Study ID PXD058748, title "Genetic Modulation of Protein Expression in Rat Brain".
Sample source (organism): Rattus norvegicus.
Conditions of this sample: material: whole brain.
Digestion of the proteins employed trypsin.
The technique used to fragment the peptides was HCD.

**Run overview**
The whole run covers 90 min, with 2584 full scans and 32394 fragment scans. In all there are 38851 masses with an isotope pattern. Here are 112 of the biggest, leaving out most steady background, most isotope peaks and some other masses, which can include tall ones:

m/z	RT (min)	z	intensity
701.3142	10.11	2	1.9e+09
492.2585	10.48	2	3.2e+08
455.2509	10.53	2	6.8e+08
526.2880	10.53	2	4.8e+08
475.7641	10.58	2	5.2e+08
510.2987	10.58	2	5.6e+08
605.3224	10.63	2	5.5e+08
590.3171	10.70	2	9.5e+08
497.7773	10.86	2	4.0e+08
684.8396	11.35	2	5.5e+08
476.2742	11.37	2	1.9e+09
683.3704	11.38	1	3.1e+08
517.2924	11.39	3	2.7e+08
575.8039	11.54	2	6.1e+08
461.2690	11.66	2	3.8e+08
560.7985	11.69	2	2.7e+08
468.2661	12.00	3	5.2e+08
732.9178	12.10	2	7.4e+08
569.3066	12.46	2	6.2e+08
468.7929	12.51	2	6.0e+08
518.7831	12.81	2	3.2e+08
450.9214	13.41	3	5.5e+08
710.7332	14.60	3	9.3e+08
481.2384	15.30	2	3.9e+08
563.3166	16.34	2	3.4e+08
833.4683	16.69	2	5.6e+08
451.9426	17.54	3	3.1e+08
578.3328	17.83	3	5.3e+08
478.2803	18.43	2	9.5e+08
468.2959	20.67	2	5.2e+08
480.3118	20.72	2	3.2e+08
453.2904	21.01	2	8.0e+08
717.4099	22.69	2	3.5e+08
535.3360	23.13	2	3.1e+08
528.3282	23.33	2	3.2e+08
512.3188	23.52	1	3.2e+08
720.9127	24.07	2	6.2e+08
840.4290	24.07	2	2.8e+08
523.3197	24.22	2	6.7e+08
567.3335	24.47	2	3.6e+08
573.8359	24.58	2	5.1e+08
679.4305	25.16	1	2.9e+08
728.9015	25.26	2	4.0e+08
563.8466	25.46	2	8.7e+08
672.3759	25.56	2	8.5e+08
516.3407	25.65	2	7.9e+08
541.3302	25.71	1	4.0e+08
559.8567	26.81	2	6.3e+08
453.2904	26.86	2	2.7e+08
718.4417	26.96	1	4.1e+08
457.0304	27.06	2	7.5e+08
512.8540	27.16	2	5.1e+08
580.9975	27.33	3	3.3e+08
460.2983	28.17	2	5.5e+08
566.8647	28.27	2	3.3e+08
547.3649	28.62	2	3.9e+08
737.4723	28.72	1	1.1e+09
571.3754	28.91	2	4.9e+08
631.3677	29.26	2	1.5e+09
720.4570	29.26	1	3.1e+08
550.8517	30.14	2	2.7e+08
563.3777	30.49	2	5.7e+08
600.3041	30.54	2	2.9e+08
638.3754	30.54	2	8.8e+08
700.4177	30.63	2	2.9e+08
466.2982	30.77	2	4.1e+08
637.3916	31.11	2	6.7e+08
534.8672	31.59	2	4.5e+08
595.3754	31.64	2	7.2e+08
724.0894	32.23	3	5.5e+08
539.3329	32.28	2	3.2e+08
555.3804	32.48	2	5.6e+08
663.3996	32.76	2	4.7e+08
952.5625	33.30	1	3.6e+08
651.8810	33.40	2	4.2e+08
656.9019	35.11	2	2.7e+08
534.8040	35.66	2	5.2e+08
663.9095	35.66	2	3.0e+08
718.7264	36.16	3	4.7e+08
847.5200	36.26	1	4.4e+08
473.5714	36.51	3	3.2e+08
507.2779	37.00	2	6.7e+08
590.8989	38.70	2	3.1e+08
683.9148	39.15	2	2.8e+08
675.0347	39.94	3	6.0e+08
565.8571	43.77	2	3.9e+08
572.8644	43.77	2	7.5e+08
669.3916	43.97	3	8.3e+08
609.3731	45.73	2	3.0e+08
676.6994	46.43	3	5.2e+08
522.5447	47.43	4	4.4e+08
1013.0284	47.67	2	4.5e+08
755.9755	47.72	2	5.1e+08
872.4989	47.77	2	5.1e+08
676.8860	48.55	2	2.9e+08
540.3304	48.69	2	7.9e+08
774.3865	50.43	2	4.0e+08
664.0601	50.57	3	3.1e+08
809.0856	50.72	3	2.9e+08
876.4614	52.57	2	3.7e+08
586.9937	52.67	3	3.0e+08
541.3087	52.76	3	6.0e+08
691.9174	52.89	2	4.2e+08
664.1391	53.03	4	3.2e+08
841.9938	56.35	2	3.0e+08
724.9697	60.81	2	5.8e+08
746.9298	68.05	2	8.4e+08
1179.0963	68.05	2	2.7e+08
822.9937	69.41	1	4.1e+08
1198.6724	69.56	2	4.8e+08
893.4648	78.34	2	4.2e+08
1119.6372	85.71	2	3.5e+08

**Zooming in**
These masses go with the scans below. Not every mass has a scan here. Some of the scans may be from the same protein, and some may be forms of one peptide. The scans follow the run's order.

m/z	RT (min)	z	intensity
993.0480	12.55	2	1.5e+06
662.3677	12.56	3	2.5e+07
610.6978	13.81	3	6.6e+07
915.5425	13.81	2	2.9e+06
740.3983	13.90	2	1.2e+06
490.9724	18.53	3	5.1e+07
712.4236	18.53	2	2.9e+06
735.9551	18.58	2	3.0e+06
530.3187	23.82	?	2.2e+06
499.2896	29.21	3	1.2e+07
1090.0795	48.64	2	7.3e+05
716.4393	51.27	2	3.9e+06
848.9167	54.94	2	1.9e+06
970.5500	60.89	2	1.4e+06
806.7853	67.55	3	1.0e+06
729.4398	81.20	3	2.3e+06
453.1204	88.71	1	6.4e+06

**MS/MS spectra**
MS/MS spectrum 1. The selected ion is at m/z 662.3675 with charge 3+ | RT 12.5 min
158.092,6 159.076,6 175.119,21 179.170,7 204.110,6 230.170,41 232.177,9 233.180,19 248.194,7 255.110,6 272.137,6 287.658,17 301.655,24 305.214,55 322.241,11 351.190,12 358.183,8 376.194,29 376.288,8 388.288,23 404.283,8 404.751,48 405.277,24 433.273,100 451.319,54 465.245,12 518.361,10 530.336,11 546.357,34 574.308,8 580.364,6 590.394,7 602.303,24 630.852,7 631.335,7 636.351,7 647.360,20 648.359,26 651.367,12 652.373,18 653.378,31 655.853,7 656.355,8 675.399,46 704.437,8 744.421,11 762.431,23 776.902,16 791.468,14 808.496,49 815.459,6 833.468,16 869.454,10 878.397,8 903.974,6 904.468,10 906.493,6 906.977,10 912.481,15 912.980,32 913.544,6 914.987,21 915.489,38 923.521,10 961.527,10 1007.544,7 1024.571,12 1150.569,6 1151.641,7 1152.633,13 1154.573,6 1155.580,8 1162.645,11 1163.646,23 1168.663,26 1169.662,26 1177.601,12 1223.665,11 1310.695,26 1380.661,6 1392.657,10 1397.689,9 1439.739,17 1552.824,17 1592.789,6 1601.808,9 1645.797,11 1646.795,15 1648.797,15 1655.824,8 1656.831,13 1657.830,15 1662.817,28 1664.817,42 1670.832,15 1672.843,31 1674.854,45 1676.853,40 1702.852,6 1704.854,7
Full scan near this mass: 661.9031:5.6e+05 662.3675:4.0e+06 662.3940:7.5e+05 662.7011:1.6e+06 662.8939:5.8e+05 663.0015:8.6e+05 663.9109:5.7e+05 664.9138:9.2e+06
Possible peptides:
1. (tmtpro)-QLESAQTDSNRK(tmtpro) 0.99
From: Kinesin heavy chain isoform 5C (Kif5c, P56536)
Ions assigned: 305.214 [tag ion]; 358.183 [internal-SNR]; 404.751 [y4^2]; 405.277 [a1]; 433.273 [b1]; 451.319 [y1]; 518.361 [a2]; 546.357 [b2]; 590.394 [y2-NH3]; 655.853 [y9^2]; 656.355 [y9^2 iso1]; 675.399 [b3]; 704.437 [y3-NH3]; 744.421 [b4-H2O]; 762.431 [b4]; 791.468 [y4-NH3]; 808.496 [y4]; 815.459 [b5-H2O]; 833.468 [b5]; 906.493 [y5-NH3]; 923.521 [y5]; 961.527 [b6]; 1007.544 [y6-NH3]; 1024.571 [y6]; 1152.633 [y7]; 1177.601 [b8]; 1223.665 [y8]; 1310.695 [y9]; 1439.739 [y10]; 1552.824 [y11]

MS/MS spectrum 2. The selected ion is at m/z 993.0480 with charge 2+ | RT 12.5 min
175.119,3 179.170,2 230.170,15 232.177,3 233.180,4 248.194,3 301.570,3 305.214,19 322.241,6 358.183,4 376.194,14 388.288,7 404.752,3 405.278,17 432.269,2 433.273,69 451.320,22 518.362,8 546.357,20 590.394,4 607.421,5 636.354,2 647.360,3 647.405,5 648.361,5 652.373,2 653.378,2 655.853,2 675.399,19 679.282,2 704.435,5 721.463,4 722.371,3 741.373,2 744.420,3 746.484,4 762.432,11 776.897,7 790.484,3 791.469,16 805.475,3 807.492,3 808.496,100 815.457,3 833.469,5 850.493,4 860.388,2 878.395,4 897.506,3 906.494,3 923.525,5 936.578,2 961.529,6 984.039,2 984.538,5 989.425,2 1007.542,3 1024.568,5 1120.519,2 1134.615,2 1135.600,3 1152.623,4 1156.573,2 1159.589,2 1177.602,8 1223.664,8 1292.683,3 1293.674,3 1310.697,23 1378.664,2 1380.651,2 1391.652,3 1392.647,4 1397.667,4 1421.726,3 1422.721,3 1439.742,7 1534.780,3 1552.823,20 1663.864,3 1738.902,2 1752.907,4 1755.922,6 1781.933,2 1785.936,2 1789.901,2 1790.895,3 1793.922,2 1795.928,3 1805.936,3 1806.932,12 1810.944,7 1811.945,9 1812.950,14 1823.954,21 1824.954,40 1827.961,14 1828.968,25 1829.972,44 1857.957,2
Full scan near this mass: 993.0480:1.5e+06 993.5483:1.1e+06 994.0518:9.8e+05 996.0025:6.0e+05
Same neutral mass as scan 1, in a different charge state and at about the same time. The peaks in common include scan 1's y5, y6, y7, y8, y9, y9^2, y10 and y11.
Possible peptides:
1. (tmtpro)-QLESAQTDSNRK(tmtpro) 0.99
From: Kinesin heavy chain isoform 5C (Kif5c, P56536)
Ions assigned: 305.214 [tag ion]; 358.183 [internal-SNR]; 405.278 [a1]; 433.273 [b1]; 451.320 [y1]; 518.362 [a2]; 546.357 [b2]; 590.394 [y2-NH3]; 607.421 [y2]; 647.405 [a3]; 655.853 [y9^2]; 675.399 [b3]; 704.435 [y3-NH3]; 721.463 [y3]; 744.420 [b4-H2O]; 762.432 [b4]; 790.484 [y4-H2O]; 791.469 [y4-NH3]; 805.475 [a5]; 808.496 [y4]; 815.457 [b5-H2O]; 833.469 [b5]; 906.494 [y5-NH3]; 923.525 [y5]; 961.529 [b6]; 984.039 [parent-H2O^2]; 984.538 [parent-NH3^2]; 1007.542 [y6-NH3]; 1024.568 [y6]; 1134.615 [y7-H2O]; 1135.600 [y7-NH3]; 1152.623 [y7]; 1159.589 [b8-H2O]; 1177.602 [b8]; 1223.664 [y8]; 1292.683 [y9-H2O]; 1293.674 [y9-NH3]; 1310.697 [y9]; 1378.664 [b10]; 1421.726 [y10-H2O]; 1422.721 [y10-NH3]; 1439.742 [y10]; 1534.780 [b11]; 1552.823 [y11]

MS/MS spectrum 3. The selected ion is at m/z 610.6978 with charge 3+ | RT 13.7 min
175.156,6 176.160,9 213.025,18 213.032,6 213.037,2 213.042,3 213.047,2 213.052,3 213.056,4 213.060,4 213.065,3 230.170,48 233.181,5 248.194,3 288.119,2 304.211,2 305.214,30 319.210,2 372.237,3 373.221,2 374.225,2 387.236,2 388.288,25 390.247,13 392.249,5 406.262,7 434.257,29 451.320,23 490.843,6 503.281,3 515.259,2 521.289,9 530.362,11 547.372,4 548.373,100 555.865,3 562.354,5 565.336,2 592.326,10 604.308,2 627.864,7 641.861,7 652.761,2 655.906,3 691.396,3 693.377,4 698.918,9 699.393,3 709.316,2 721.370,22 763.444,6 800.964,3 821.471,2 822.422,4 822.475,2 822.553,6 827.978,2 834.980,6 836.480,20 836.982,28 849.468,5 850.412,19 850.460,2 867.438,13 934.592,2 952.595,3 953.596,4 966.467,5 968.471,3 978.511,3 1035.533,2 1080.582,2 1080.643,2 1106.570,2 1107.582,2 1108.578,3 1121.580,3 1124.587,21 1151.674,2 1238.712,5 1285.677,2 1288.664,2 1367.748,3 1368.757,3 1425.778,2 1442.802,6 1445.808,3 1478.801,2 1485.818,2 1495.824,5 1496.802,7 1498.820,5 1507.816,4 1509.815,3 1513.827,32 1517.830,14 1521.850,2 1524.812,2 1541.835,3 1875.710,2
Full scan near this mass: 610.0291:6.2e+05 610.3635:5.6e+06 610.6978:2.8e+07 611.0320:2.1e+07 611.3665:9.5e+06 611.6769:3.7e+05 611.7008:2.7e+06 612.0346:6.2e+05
Possible peptides:
1. (tmtpro)-ESAEEK(tmtpro)PK(tmtpro) 0.99
From: Brain acid soluble protein 1 (Basp1, Q05175)
Ions assigned: 288.119 [internal-SAE]; 305.214 [tag ion]; 406.262 [a1]; 434.257 [b1]; 451.320 [y1]; 490.843 [y3^2]; 503.281 [b2-H2O]; 521.289 [b2]; 530.362 [y2-H2O]; 548.373 [y2]; 592.326 [b3]; 641.861 [b6^2]; 691.396 [internal-EEK(tmtpro)]; 693.377 [a4]; 698.918 [y7^2]; 721.370 [b4]; 822.422 [a5]; 850.412 [b5]

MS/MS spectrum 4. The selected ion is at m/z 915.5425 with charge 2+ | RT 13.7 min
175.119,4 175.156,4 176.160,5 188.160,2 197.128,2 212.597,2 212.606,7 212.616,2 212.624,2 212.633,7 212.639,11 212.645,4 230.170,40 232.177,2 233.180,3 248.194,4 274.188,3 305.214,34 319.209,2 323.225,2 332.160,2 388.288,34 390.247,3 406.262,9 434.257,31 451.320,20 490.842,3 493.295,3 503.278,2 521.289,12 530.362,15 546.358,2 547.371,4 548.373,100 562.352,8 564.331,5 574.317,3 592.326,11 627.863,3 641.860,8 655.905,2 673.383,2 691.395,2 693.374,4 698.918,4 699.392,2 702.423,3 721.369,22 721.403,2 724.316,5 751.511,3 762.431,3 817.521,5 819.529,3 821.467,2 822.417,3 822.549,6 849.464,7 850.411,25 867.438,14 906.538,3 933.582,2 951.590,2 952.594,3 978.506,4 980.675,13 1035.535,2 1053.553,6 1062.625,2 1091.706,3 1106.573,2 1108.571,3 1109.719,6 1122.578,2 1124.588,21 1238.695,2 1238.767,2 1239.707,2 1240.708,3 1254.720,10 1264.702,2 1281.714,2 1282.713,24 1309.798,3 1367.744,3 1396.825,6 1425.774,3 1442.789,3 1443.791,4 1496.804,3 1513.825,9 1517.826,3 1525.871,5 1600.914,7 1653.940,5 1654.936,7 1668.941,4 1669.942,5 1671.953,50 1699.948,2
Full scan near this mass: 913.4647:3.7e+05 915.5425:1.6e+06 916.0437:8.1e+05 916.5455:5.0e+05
Same neutral mass as scan 3, in a different charge state and at about the same time. The peaks in common include that scan's b2, b3, b4, b5, b6^2, y1, y2 and y7^2.
Possible peptides:
1. (tmtpro)-ESAEEK(tmtpro)PK(tmtpro) 0.99
From: Brain acid soluble protein 1 (Basp1, Q05175)
Ions assigned: 305.214 [tag ion]; 406.262 [a1]; 434.257 [b1]; 451.320 [y1]; 493.295 [a2]; 503.278 [b2-H2O]; 521.289 [b2]; 530.362 [y2-H2O]; 546.358 [y4-H2O^2]; 548.373 [y2]; 562.352 [internal-EK(tmtpro)]; 564.331 [a3]; 574.317 [b3-H2O]; 592.326 [b3]; 641.860 [b6^2]; 673.383 [internal-EEK(tmtpro)-H2O]; 691.395 [internal-EEK(tmtpro)]; 693.374 [a4]; 698.918 [y7^2]; 721.369 [b4]; 762.431 [internal-AEEK(tmtpro)]; 822.417 [a5]; 850.411 [b5]; 906.538 [parent-H2O^2]; 980.675 [y3]; 1091.706 [y4-H2O]; 1109.719 [y4]; 1238.767 [y5]; 1254.720 [a6]; 1264.702 [b6-H2O]; 1282.713 [b6]; 1309.798 [y6]; 1396.825 [y7]

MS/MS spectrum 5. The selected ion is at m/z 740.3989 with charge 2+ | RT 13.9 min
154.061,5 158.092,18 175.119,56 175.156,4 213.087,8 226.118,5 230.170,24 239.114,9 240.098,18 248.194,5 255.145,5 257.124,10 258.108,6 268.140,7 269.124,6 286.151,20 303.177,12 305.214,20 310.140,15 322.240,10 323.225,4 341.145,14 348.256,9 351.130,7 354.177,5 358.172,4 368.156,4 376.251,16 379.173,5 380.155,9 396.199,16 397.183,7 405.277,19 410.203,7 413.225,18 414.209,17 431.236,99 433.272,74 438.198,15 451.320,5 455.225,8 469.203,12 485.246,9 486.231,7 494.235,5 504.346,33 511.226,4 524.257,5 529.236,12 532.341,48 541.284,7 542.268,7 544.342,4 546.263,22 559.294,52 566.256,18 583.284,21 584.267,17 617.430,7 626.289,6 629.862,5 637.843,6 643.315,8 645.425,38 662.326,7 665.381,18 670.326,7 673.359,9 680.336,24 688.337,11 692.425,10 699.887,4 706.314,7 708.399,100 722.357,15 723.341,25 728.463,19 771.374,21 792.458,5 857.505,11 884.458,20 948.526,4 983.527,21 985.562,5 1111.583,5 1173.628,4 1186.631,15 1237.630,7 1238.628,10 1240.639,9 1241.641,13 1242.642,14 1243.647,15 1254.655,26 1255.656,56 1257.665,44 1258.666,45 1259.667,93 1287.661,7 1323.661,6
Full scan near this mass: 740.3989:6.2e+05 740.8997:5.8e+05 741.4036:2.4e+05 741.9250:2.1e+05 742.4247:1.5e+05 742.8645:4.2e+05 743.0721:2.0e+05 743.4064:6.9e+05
Possible peptides:
1. (tmtpro)-QVLM(ox)EQQQR 0.99
From: Intersectin 2 (Itsn2, A0A8I6A8K6)
Ions assigned: 158.092 [y1-NH3]; 175.119 [y1]; 286.151 [y2-NH3]; 303.177 [y2]; 305.214 [tag ion]; 405.277 [a1]; 413.225 [y3-H2O]; 414.209 [y3-NH3]; 431.236 [y3]; 433.272 [b1]; 504.346 [a2]; 532.341 [b2]; 541.284 [y4-H2O]; 542.268 [y4-NH3]; 559.294 [y4]; 617.430 [a3]; 645.425 [b3]; 670.326 [y5-H2O]; 688.337 [y5]; 708.399 [parent-CH4SO^2]; 728.463 [b4-CH4SO]; 771.374 [y6-CH4SO]; 792.458 [b4]; 857.505 [b5-CH4SO]; 884.458 [y7-CH4SO]; 983.527 [y8-CH4SO]; 985.562 [b6-CH4SO]; 1287.661 [b8-H2O]

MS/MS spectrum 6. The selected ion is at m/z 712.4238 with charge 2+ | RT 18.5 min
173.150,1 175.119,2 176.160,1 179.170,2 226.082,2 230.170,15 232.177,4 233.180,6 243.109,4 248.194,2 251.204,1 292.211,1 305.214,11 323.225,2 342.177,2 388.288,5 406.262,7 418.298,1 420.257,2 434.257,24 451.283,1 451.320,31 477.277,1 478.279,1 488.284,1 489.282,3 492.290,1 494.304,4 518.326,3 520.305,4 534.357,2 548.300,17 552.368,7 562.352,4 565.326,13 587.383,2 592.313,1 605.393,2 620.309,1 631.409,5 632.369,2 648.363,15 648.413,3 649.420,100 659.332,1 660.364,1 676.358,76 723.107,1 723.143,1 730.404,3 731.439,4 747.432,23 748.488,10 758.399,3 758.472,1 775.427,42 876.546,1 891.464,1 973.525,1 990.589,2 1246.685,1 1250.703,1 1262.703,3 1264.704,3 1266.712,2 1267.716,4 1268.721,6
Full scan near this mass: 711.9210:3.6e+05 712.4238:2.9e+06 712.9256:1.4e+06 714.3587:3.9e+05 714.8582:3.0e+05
Possible peptides:
1. (tmtpro)-ENQVPTK(tmtpro) 0.99
From: Adenomatous polyposis coli protein (Apc, P70478)
Ions assigned: 243.109 [internal-NQ]; 305.214 [tag ion]; 342.177 [internal-NQV]; 406.262 [a1]; 434.257 [b1]; 451.320 [y1]; 520.305 [a2]; 534.357 [y2-H2O]; 548.300 [b2]; 552.368 [y2]; 631.409 [y3-H2O]; 648.363 [a3]; 649.420 [y3]; 659.332 [b3-NH3]; 676.358 [b3]; 747.432 [a4]; 748.488 [y4]; 758.399 [b4-NH3]; 775.427 [b4]; 876.546 [y5]; 973.525 [b6]; 990.589 [y6]

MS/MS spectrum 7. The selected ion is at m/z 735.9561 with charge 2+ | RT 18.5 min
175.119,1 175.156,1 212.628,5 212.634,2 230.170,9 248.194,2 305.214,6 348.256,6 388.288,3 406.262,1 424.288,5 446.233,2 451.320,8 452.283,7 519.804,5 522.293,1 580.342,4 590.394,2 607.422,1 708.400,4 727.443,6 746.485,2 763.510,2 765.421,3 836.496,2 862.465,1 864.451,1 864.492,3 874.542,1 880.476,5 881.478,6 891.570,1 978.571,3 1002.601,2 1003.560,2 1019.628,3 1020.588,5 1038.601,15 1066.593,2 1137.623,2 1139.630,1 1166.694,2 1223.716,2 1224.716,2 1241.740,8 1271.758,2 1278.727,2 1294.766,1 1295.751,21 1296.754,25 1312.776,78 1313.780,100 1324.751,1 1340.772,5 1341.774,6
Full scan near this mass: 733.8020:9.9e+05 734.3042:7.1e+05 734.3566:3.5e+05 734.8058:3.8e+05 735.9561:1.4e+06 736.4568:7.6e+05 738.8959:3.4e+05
Possible peptides:
1. (tmtpro)-FQQGVRK(tmtpro) 0.99
From: Excitatory amino acid transporter 1 (Slc1a3, P24942)
Ions assigned: 305.214 [tag ion]; 424.288 [a1]; 451.320 [y1]; 452.283 [b1]; 580.342 [b2]; 590.394 [y2-NH3]; 607.422 [y2]; 708.400 [b3]; 727.443 [parent-NH3^2]; 746.485 [y4-NH3]; 763.510 [y4]; 765.421 [b4]; 836.496 [a5]; 864.492 [b5]; 874.542 [y5-NH3]; 891.570 [y5]; 1002.601 [y6-NH3]; 1003.560 [b6-NH3]; 1019.628 [y6]; 1020.588 [b6]

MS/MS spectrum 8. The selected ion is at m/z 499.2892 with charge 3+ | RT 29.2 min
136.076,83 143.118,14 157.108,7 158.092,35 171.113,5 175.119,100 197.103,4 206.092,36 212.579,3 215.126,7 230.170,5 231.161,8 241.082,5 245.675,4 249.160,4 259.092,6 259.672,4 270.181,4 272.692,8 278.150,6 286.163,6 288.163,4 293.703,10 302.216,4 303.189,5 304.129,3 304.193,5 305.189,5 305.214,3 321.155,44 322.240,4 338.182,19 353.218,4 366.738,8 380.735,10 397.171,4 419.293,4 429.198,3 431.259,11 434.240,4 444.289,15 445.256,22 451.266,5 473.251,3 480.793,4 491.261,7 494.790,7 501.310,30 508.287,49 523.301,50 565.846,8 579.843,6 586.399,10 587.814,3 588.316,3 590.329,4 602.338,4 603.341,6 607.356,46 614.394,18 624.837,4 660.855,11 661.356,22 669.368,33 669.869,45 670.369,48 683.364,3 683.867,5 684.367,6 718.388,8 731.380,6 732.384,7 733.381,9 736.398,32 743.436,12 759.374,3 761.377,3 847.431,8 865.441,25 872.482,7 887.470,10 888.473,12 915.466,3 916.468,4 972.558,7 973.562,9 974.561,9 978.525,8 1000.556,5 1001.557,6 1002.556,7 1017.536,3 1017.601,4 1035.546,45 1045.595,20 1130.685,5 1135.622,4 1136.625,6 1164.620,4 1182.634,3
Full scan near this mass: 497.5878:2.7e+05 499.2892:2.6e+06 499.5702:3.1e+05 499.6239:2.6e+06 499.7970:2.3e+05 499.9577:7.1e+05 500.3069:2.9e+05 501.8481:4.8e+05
Possible peptides:
1. (tmtpro)-RGIEEVGIYR 0.99
From: Active breakpoint cluster region-related protein (Abr, A0A0G2JTR4)
Ions assigned: 136.076 [imm. Y]; 143.118 [internal-GI-CO]; 157.108 [y1-H2O]; 158.092 [y1-NH3]; 171.113 [internal-GI]; 175.119 [y1]; 231.161 [b1^2]; 241.082 [internal-EE-H2O]; 259.092 [internal-EE]; 259.672 [b2^2]; 270.181 [internal-VGI]; 305.214 [tag ion]; 321.155 [y2-NH3]; 338.182 [y2]; 380.735 [b4^2]; 429.198 [internal-GIEE]; 434.240 [y3-NH3]; 445.256 [b5^2]; 451.266 [y3]; 491.261 [y4-NH3]; 494.790 [b6^2]; 501.310 [b2-NH3]; 508.287 [y4]; 523.301 [b7^2]; 579.843 [b8^2]; 590.329 [y5-NH3]; 607.356 [y5]; 614.394 [b3-NH3]; 718.388 [y6-H2O]; 736.398 [y6]; 743.436 [b4-NH3]; 847.431 [y7-H2O]; 865.441 [y7]; 872.482 [b5-NH3]; 978.525 [y8]; 1017.536 [y9-H2O]; 1017.601 [a7]; 1035.546 [y9]; 1045.595 [b7]

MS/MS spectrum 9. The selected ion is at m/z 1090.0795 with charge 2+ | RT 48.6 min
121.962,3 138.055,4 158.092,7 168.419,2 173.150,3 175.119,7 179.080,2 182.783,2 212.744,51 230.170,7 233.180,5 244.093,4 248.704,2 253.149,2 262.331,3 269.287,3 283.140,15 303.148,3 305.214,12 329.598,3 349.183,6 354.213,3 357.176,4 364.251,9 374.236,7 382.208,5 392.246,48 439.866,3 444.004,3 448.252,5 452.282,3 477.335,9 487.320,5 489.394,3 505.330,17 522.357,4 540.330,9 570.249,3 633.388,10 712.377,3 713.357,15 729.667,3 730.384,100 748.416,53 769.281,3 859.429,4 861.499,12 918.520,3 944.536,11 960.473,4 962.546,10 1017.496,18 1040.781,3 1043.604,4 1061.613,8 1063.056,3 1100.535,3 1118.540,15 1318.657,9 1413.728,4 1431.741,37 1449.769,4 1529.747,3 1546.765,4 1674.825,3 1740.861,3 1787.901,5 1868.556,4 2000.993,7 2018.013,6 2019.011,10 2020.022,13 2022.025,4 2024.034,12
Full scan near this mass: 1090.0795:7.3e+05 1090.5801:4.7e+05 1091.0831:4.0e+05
Possible peptides:
1. (tmtpro)-SIQDLTVTGTEPGQVSSR 0.99
From: Mitogen-activated protein kinase kinase kinase 7 (Map3k7, P0C8E4)
Ions assigned: 158.092 [y1-NH3]; 175.119 [y1]; 244.093 [internal-QD]; 283.140 [internal-PGQ]; 305.214 [tag ion]; 349.183 [y3]; 357.176 [internal-IQD]; 364.251 [a1]; 382.208 [internal-PGQV]; 392.246 [b1]; 448.252 [y4]; 477.335 [a2]; 487.320 [b2-H2O]; 505.330 [b2]; 633.388 [b3]; 712.377 [y7-H2O]; 713.357 [y7-NH3]; 730.384 [y7]; 748.416 [b4]; 859.429 [y8]; 861.499 [b5]; 944.536 [b6-H2O]; 960.473 [y9]; 962.546 [b6]; 1017.496 [y10]; 1043.604 [b7-H2O]; 1061.613 [b7]; 1100.535 [y11-H2O]; 1118.540 [y11]; 1318.657 [y13]; 1413.728 [y14-H2O]; 1431.741 [y14]; 1449.769 [b11]; 1529.747 [y15-NH3]; 1546.765 [y15]; 1674.825 [y16]; 1787.901 [y17]

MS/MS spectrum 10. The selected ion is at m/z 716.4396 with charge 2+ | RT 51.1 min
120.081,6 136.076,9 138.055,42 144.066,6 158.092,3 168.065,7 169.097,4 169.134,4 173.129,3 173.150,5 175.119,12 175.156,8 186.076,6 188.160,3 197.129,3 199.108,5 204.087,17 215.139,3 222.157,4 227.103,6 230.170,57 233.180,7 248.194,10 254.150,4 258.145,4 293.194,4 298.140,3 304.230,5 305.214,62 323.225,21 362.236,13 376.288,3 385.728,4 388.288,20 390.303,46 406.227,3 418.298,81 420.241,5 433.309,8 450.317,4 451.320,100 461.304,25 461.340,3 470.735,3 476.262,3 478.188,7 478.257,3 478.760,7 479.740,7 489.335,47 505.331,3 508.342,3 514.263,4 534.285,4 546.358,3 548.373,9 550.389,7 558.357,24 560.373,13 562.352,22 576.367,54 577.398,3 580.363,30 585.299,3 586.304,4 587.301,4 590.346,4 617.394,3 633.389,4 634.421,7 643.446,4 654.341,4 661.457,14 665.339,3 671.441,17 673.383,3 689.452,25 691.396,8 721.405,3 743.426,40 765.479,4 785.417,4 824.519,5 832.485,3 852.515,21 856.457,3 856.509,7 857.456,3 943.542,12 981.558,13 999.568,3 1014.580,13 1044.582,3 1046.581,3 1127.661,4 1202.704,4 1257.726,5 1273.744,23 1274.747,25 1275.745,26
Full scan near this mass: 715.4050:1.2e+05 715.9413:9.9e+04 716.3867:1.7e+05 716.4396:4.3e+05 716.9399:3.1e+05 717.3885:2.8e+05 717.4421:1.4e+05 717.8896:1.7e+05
Possible peptides:
1. (tmtpro)-LASIYEK(tmtpro) 0.85
2. (tmtpro)-LASLYEK(tmtpro) 0.10
From: COP9 signalosome complex subunit 4 (Cops4, Q68FS2)
Ions assigned, taking the likeliest candidate: 136.076 [imm. Y]; 305.214 [tag ion]; 390.303 [a1]; 418.298 [b1]; 420.241 [y4-NH3^2]; 433.309 [y1-H2O]; 451.320 [y1]; 461.340 [a2]; 489.335 [b2]; 548.373 [a3]; 558.357 [b3-H2O]; 562.352 [y2-H2O]; 576.367 [b3]; 580.363 [y2]; 661.457 [a4]; 671.441 [b4-H2O]; 689.452 [b4]; 743.426 [y3]; 824.519 [a5]; 852.515 [b5]; 856.509 [y4]; 943.542 [y5]; 981.558 [b6]; 1014.580 [y6]

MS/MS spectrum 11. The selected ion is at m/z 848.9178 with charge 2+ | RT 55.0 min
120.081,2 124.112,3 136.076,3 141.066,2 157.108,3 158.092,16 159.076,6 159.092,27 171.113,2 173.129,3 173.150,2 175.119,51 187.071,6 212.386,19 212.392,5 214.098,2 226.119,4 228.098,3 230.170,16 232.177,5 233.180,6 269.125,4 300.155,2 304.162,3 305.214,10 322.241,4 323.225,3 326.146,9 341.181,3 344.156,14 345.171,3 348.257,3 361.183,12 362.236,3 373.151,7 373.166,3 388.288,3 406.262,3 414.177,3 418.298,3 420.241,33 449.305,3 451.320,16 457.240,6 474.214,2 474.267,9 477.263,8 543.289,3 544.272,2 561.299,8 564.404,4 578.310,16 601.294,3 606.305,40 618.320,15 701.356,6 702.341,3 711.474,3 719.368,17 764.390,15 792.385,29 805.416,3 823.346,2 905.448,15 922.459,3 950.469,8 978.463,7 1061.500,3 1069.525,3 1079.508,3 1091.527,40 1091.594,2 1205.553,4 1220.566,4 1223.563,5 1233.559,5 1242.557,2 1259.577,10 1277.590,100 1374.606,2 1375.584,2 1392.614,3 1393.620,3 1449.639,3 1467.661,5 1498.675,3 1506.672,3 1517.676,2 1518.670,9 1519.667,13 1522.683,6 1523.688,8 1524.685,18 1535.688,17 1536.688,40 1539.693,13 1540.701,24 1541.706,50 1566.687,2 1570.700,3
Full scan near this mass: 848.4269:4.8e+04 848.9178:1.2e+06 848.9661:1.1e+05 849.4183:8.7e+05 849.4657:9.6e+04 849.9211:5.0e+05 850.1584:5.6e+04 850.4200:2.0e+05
Possible peptides:
1. (tmtpro)-DGEWWTGSIGER 0.99
From: Intersectin 2 (Itsn2, A0A8I6A8K6)
Ions assigned: 141.066 [internal-TG-H2O]; 157.108 [y1-H2O]; 158.092 [y1-NH3]; 159.076 [internal-TG]; 159.092 [imm. W]; 171.113 [internal-IG]; 175.119 [y1]; 187.071 [internal-GE]; 300.155 [internal-IGE]; 304.162 [y2]; 305.214 [tag ion]; 344.156 [y3-NH3]; 345.171 [internal-WW-CO]; 361.183 [y3]; 373.151 [internal-GEW]; 373.166 [internal-WW]; 420.241 [b1]; 457.240 [y4-NH3]; 474.214 [internal-WWT]; 474.267 [y4]; 477.263 [b2]; 543.289 [y5-H2O]; 544.272 [y5-NH3]; 561.299 [y5]; 578.310 [a3]; 601.294 [y6-NH3]; 606.305 [b3]; 618.320 [y6]; 701.356 [y7-H2O]; 702.341 [y7-NH3]; 719.368 [y7]; 764.390 [a4]; 792.385 [b4]; 905.448 [y8]; 950.469 [a5]; 978.463 [b5]; 1061.500 [b6-H2O]; 1079.508 [b6]; 1091.527 [y9]; 1205.553 [b8-H2O]; 1220.566 [y10]; 1223.563 [b8]; 1259.577 [y11-H2O]; 1277.590 [y11]

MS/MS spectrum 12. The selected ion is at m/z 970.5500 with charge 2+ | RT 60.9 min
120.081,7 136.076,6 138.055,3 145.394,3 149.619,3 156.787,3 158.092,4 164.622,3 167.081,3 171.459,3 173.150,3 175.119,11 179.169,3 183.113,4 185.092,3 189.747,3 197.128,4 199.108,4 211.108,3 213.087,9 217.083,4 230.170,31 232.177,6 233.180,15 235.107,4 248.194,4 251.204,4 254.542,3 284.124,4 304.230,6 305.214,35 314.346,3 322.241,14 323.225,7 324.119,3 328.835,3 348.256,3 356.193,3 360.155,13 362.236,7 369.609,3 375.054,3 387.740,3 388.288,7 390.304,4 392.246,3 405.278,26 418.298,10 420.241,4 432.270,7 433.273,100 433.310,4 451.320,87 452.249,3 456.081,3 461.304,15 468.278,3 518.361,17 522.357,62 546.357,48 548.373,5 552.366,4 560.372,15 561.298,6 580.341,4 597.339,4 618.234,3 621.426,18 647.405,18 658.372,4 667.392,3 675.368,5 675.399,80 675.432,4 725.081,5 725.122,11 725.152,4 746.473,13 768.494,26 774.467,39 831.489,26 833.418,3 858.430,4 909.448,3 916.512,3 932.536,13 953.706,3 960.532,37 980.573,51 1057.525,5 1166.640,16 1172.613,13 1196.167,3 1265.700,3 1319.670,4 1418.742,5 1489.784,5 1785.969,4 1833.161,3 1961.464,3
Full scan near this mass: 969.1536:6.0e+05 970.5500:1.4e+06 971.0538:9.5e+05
Possible peptides:
1. (tmtpro)-QLEVGEPDFVAK(tmtpro) 0.99
From: Similar to human chromosome 14 open reading frame 119 (C15h14orf119, B0BN25)
Ions assigned: 120.081 [imm. F]; 185.092 [internal-PD-CO]; 213.087 [internal-PD]; 284.124 [internal-GEP]; 305.214 [tag ion]; 360.155 [internal-PDF]; 405.278 [a1]; 433.273 [b1]; 433.310 [y1-H2O]; 451.320 [y1]; 518.361 [a2]; 522.357 [y2]; 546.357 [b2]; 621.426 [y3]; 647.405 [a3]; 658.372 [b3-NH3]; 675.399 [b3]; 746.473 [a4]; 768.494 [y4]; 774.467 [b4]; 831.489 [b5]; 932.536 [a6]; 960.532 [b6]; 980.573 [y6]; 1166.640 [y8]; 1172.613 [b8]; 1265.700 [y9]; 1319.670 [b9]; 1418.742 [b10]; 1489.784 [b11]

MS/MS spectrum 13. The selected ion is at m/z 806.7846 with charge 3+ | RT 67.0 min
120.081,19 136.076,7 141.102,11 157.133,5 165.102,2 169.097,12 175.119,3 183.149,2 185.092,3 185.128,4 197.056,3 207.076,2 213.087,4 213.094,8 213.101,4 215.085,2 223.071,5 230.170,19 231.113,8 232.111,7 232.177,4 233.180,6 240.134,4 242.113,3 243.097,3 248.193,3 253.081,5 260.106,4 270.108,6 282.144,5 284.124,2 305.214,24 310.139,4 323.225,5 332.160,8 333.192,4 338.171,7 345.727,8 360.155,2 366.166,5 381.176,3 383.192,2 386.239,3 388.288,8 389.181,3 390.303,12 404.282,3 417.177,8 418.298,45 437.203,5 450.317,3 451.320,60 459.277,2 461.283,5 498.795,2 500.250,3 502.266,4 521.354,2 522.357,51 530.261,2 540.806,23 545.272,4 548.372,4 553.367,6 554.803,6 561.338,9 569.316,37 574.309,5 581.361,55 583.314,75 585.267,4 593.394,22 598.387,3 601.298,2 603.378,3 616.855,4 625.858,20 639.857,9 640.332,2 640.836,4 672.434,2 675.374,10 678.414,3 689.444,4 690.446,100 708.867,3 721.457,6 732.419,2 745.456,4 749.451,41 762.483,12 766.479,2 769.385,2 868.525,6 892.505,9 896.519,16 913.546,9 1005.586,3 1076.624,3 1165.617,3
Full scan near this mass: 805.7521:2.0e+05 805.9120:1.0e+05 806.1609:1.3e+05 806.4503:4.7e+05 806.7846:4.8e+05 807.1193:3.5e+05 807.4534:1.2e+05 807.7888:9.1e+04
Possible peptides:
1. (tmtpro)-LYPAFM(ox)EGIALSDPAAK(tmtpro) 0.90
From: Active breakpoint cluster region-related protein (Abr, A0A0G2JTR4)
Ions assigned: 120.081 [imm. F]; 136.076 [imm. Y]; 141.102 [internal-PA-CO]; 157.133 [internal-IA-CO]; 169.097 [internal-PA]; 185.092 [internal-DP-CO]; 185.128 [internal-IA]; 213.087 [internal-DP]; 240.134 [internal-PAA]; 284.124 [internal-DPA]; 305.214 [tag ion]; 332.160 [internal-YPA]; 345.727 [y4^2]; 390.303 [a1]; 418.298 [b1]; 451.320 [y1]; 522.357 [y2]; 553.367 [a2]; 581.361 [b2]; 593.394 [y3]; 672.434 [y4-H2O]; 678.414 [b3]; 690.446 [y4]; 721.457 [a4]; 749.451 [b4]; 868.525 [a5]; 892.505 [y6]; 896.519 [b5]; 1005.586 [y7]; 1076.624 [y8]; 1165.617 [b8-CH4SO]

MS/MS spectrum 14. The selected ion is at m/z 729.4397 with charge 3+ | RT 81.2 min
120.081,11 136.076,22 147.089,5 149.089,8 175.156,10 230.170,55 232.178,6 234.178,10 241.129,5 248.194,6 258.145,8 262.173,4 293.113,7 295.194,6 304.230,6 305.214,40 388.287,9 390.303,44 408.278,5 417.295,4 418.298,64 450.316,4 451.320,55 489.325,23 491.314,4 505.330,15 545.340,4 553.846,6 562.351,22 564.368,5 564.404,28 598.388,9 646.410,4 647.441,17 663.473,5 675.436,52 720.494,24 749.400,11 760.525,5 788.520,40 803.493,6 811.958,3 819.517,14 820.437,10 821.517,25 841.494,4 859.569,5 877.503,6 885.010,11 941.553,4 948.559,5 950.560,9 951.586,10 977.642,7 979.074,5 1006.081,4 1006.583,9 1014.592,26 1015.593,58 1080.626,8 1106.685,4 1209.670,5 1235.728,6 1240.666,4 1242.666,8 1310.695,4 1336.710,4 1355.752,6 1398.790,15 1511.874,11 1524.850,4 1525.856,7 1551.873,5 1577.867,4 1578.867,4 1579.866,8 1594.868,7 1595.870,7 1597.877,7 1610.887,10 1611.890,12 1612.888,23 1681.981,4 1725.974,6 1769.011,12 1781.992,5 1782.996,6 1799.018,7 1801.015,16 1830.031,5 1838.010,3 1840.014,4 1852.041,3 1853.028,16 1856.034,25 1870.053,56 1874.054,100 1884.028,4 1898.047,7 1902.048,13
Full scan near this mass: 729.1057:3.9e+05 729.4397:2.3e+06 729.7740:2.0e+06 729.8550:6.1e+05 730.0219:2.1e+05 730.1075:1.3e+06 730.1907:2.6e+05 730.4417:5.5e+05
Possible peptides:
1. (tmtpro)-ISGLIYEETRGVLK(tmtpro) 0.99
From: Histone H4 (H4c2, P62804)
Ions assigned: 136.076 [imm. Y]; 258.145 [internal-SGL]; 305.214 [tag ion]; 390.303 [a1]; 418.298 [b1]; 451.320 [y1]; 489.325 [y6^2]; 505.330 [b2]; 553.846 [y7^2]; 562.351 [b3]; 564.404 [y2]; 647.441 [a4]; 663.473 [y3]; 675.436 [b4]; 720.494 [y4]; 760.525 [a5]; 788.520 [b5]; 811.958 [b12^2]; 841.494 [y12^2]; 859.569 [y5-NH3]; 885.010 [y13^2]; 951.586 [b6]; 977.642 [y6]; 1080.626 [b7]; 1106.685 [y7]; 1209.670 [b8]; 1235.728 [y8]; 1398.790 [y9]; 1511.874 [y10]; 1681.981 [y12]; 1769.011 [y13]

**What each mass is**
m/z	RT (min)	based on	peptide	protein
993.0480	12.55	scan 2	(tmtpro)-QLESAQTDSNRK(tmtpro)	Kif5c
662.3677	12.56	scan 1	(tmtpro)-QLESAQTDSNRK(tmtpro)	Kif5c
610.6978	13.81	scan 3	(tmtpro)-ESAEEK(tmtpro)PK(tmtpro)	Basp1
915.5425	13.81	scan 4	(tmtpro)-ESAEEK(tmtpro)PK(tmtpro)	Basp1
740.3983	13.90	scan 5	(tmtpro)-QVLM(ox)EQQQR	Itsn2
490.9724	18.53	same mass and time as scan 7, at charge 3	(tmtpro)-FQQGVRK(tmtpro)	Slc1a3
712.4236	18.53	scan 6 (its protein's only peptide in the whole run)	(tmtpro)-ENQVPTK(tmtpro)	Apc (rests on one peptide)
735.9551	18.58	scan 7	(tmtpro)-FQQGVRK(tmtpro)	Slc1a3
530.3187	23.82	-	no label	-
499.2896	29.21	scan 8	(tmtpro)-RGIEEVGIYR	Abr
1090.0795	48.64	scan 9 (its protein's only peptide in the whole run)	(tmtpro)-SIQDLTVTGTEPGQVSSR	Map3k7 (rests on one peptide)
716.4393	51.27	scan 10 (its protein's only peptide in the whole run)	(tmtpro)-LASIYEK(tmtpro)	Cops4 (rests on one peptide)
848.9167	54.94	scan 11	(tmtpro)-DGEWWTGSIGER	Itsn2
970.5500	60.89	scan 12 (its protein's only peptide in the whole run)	(tmtpro)-QLEVGEPDFVAK(tmtpro)	C15h14orf119 (rests on one peptide)
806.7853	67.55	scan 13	(tmtpro)-LYPAFM(ox)EGIALSDPAAK(tmtpro)	Abr
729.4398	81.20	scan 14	(tmtpro)-ISGLIYEETRGVLK(tmtpro)	H4c2
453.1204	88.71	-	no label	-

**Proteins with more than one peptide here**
- Scans 5 and 11: 2 peptides of Intersectin 2 (Itsn2, A0A8I6A8K6). These scans cover residues 384-392 and 1033-1044 of its 1716 residues.
- Scans 8 and 13: 2 peptides of Active breakpoint cluster region-related protein (Abr, A0A0G2JTR4). These scans cover residues 674-683 and 737-753 of its 859 residues.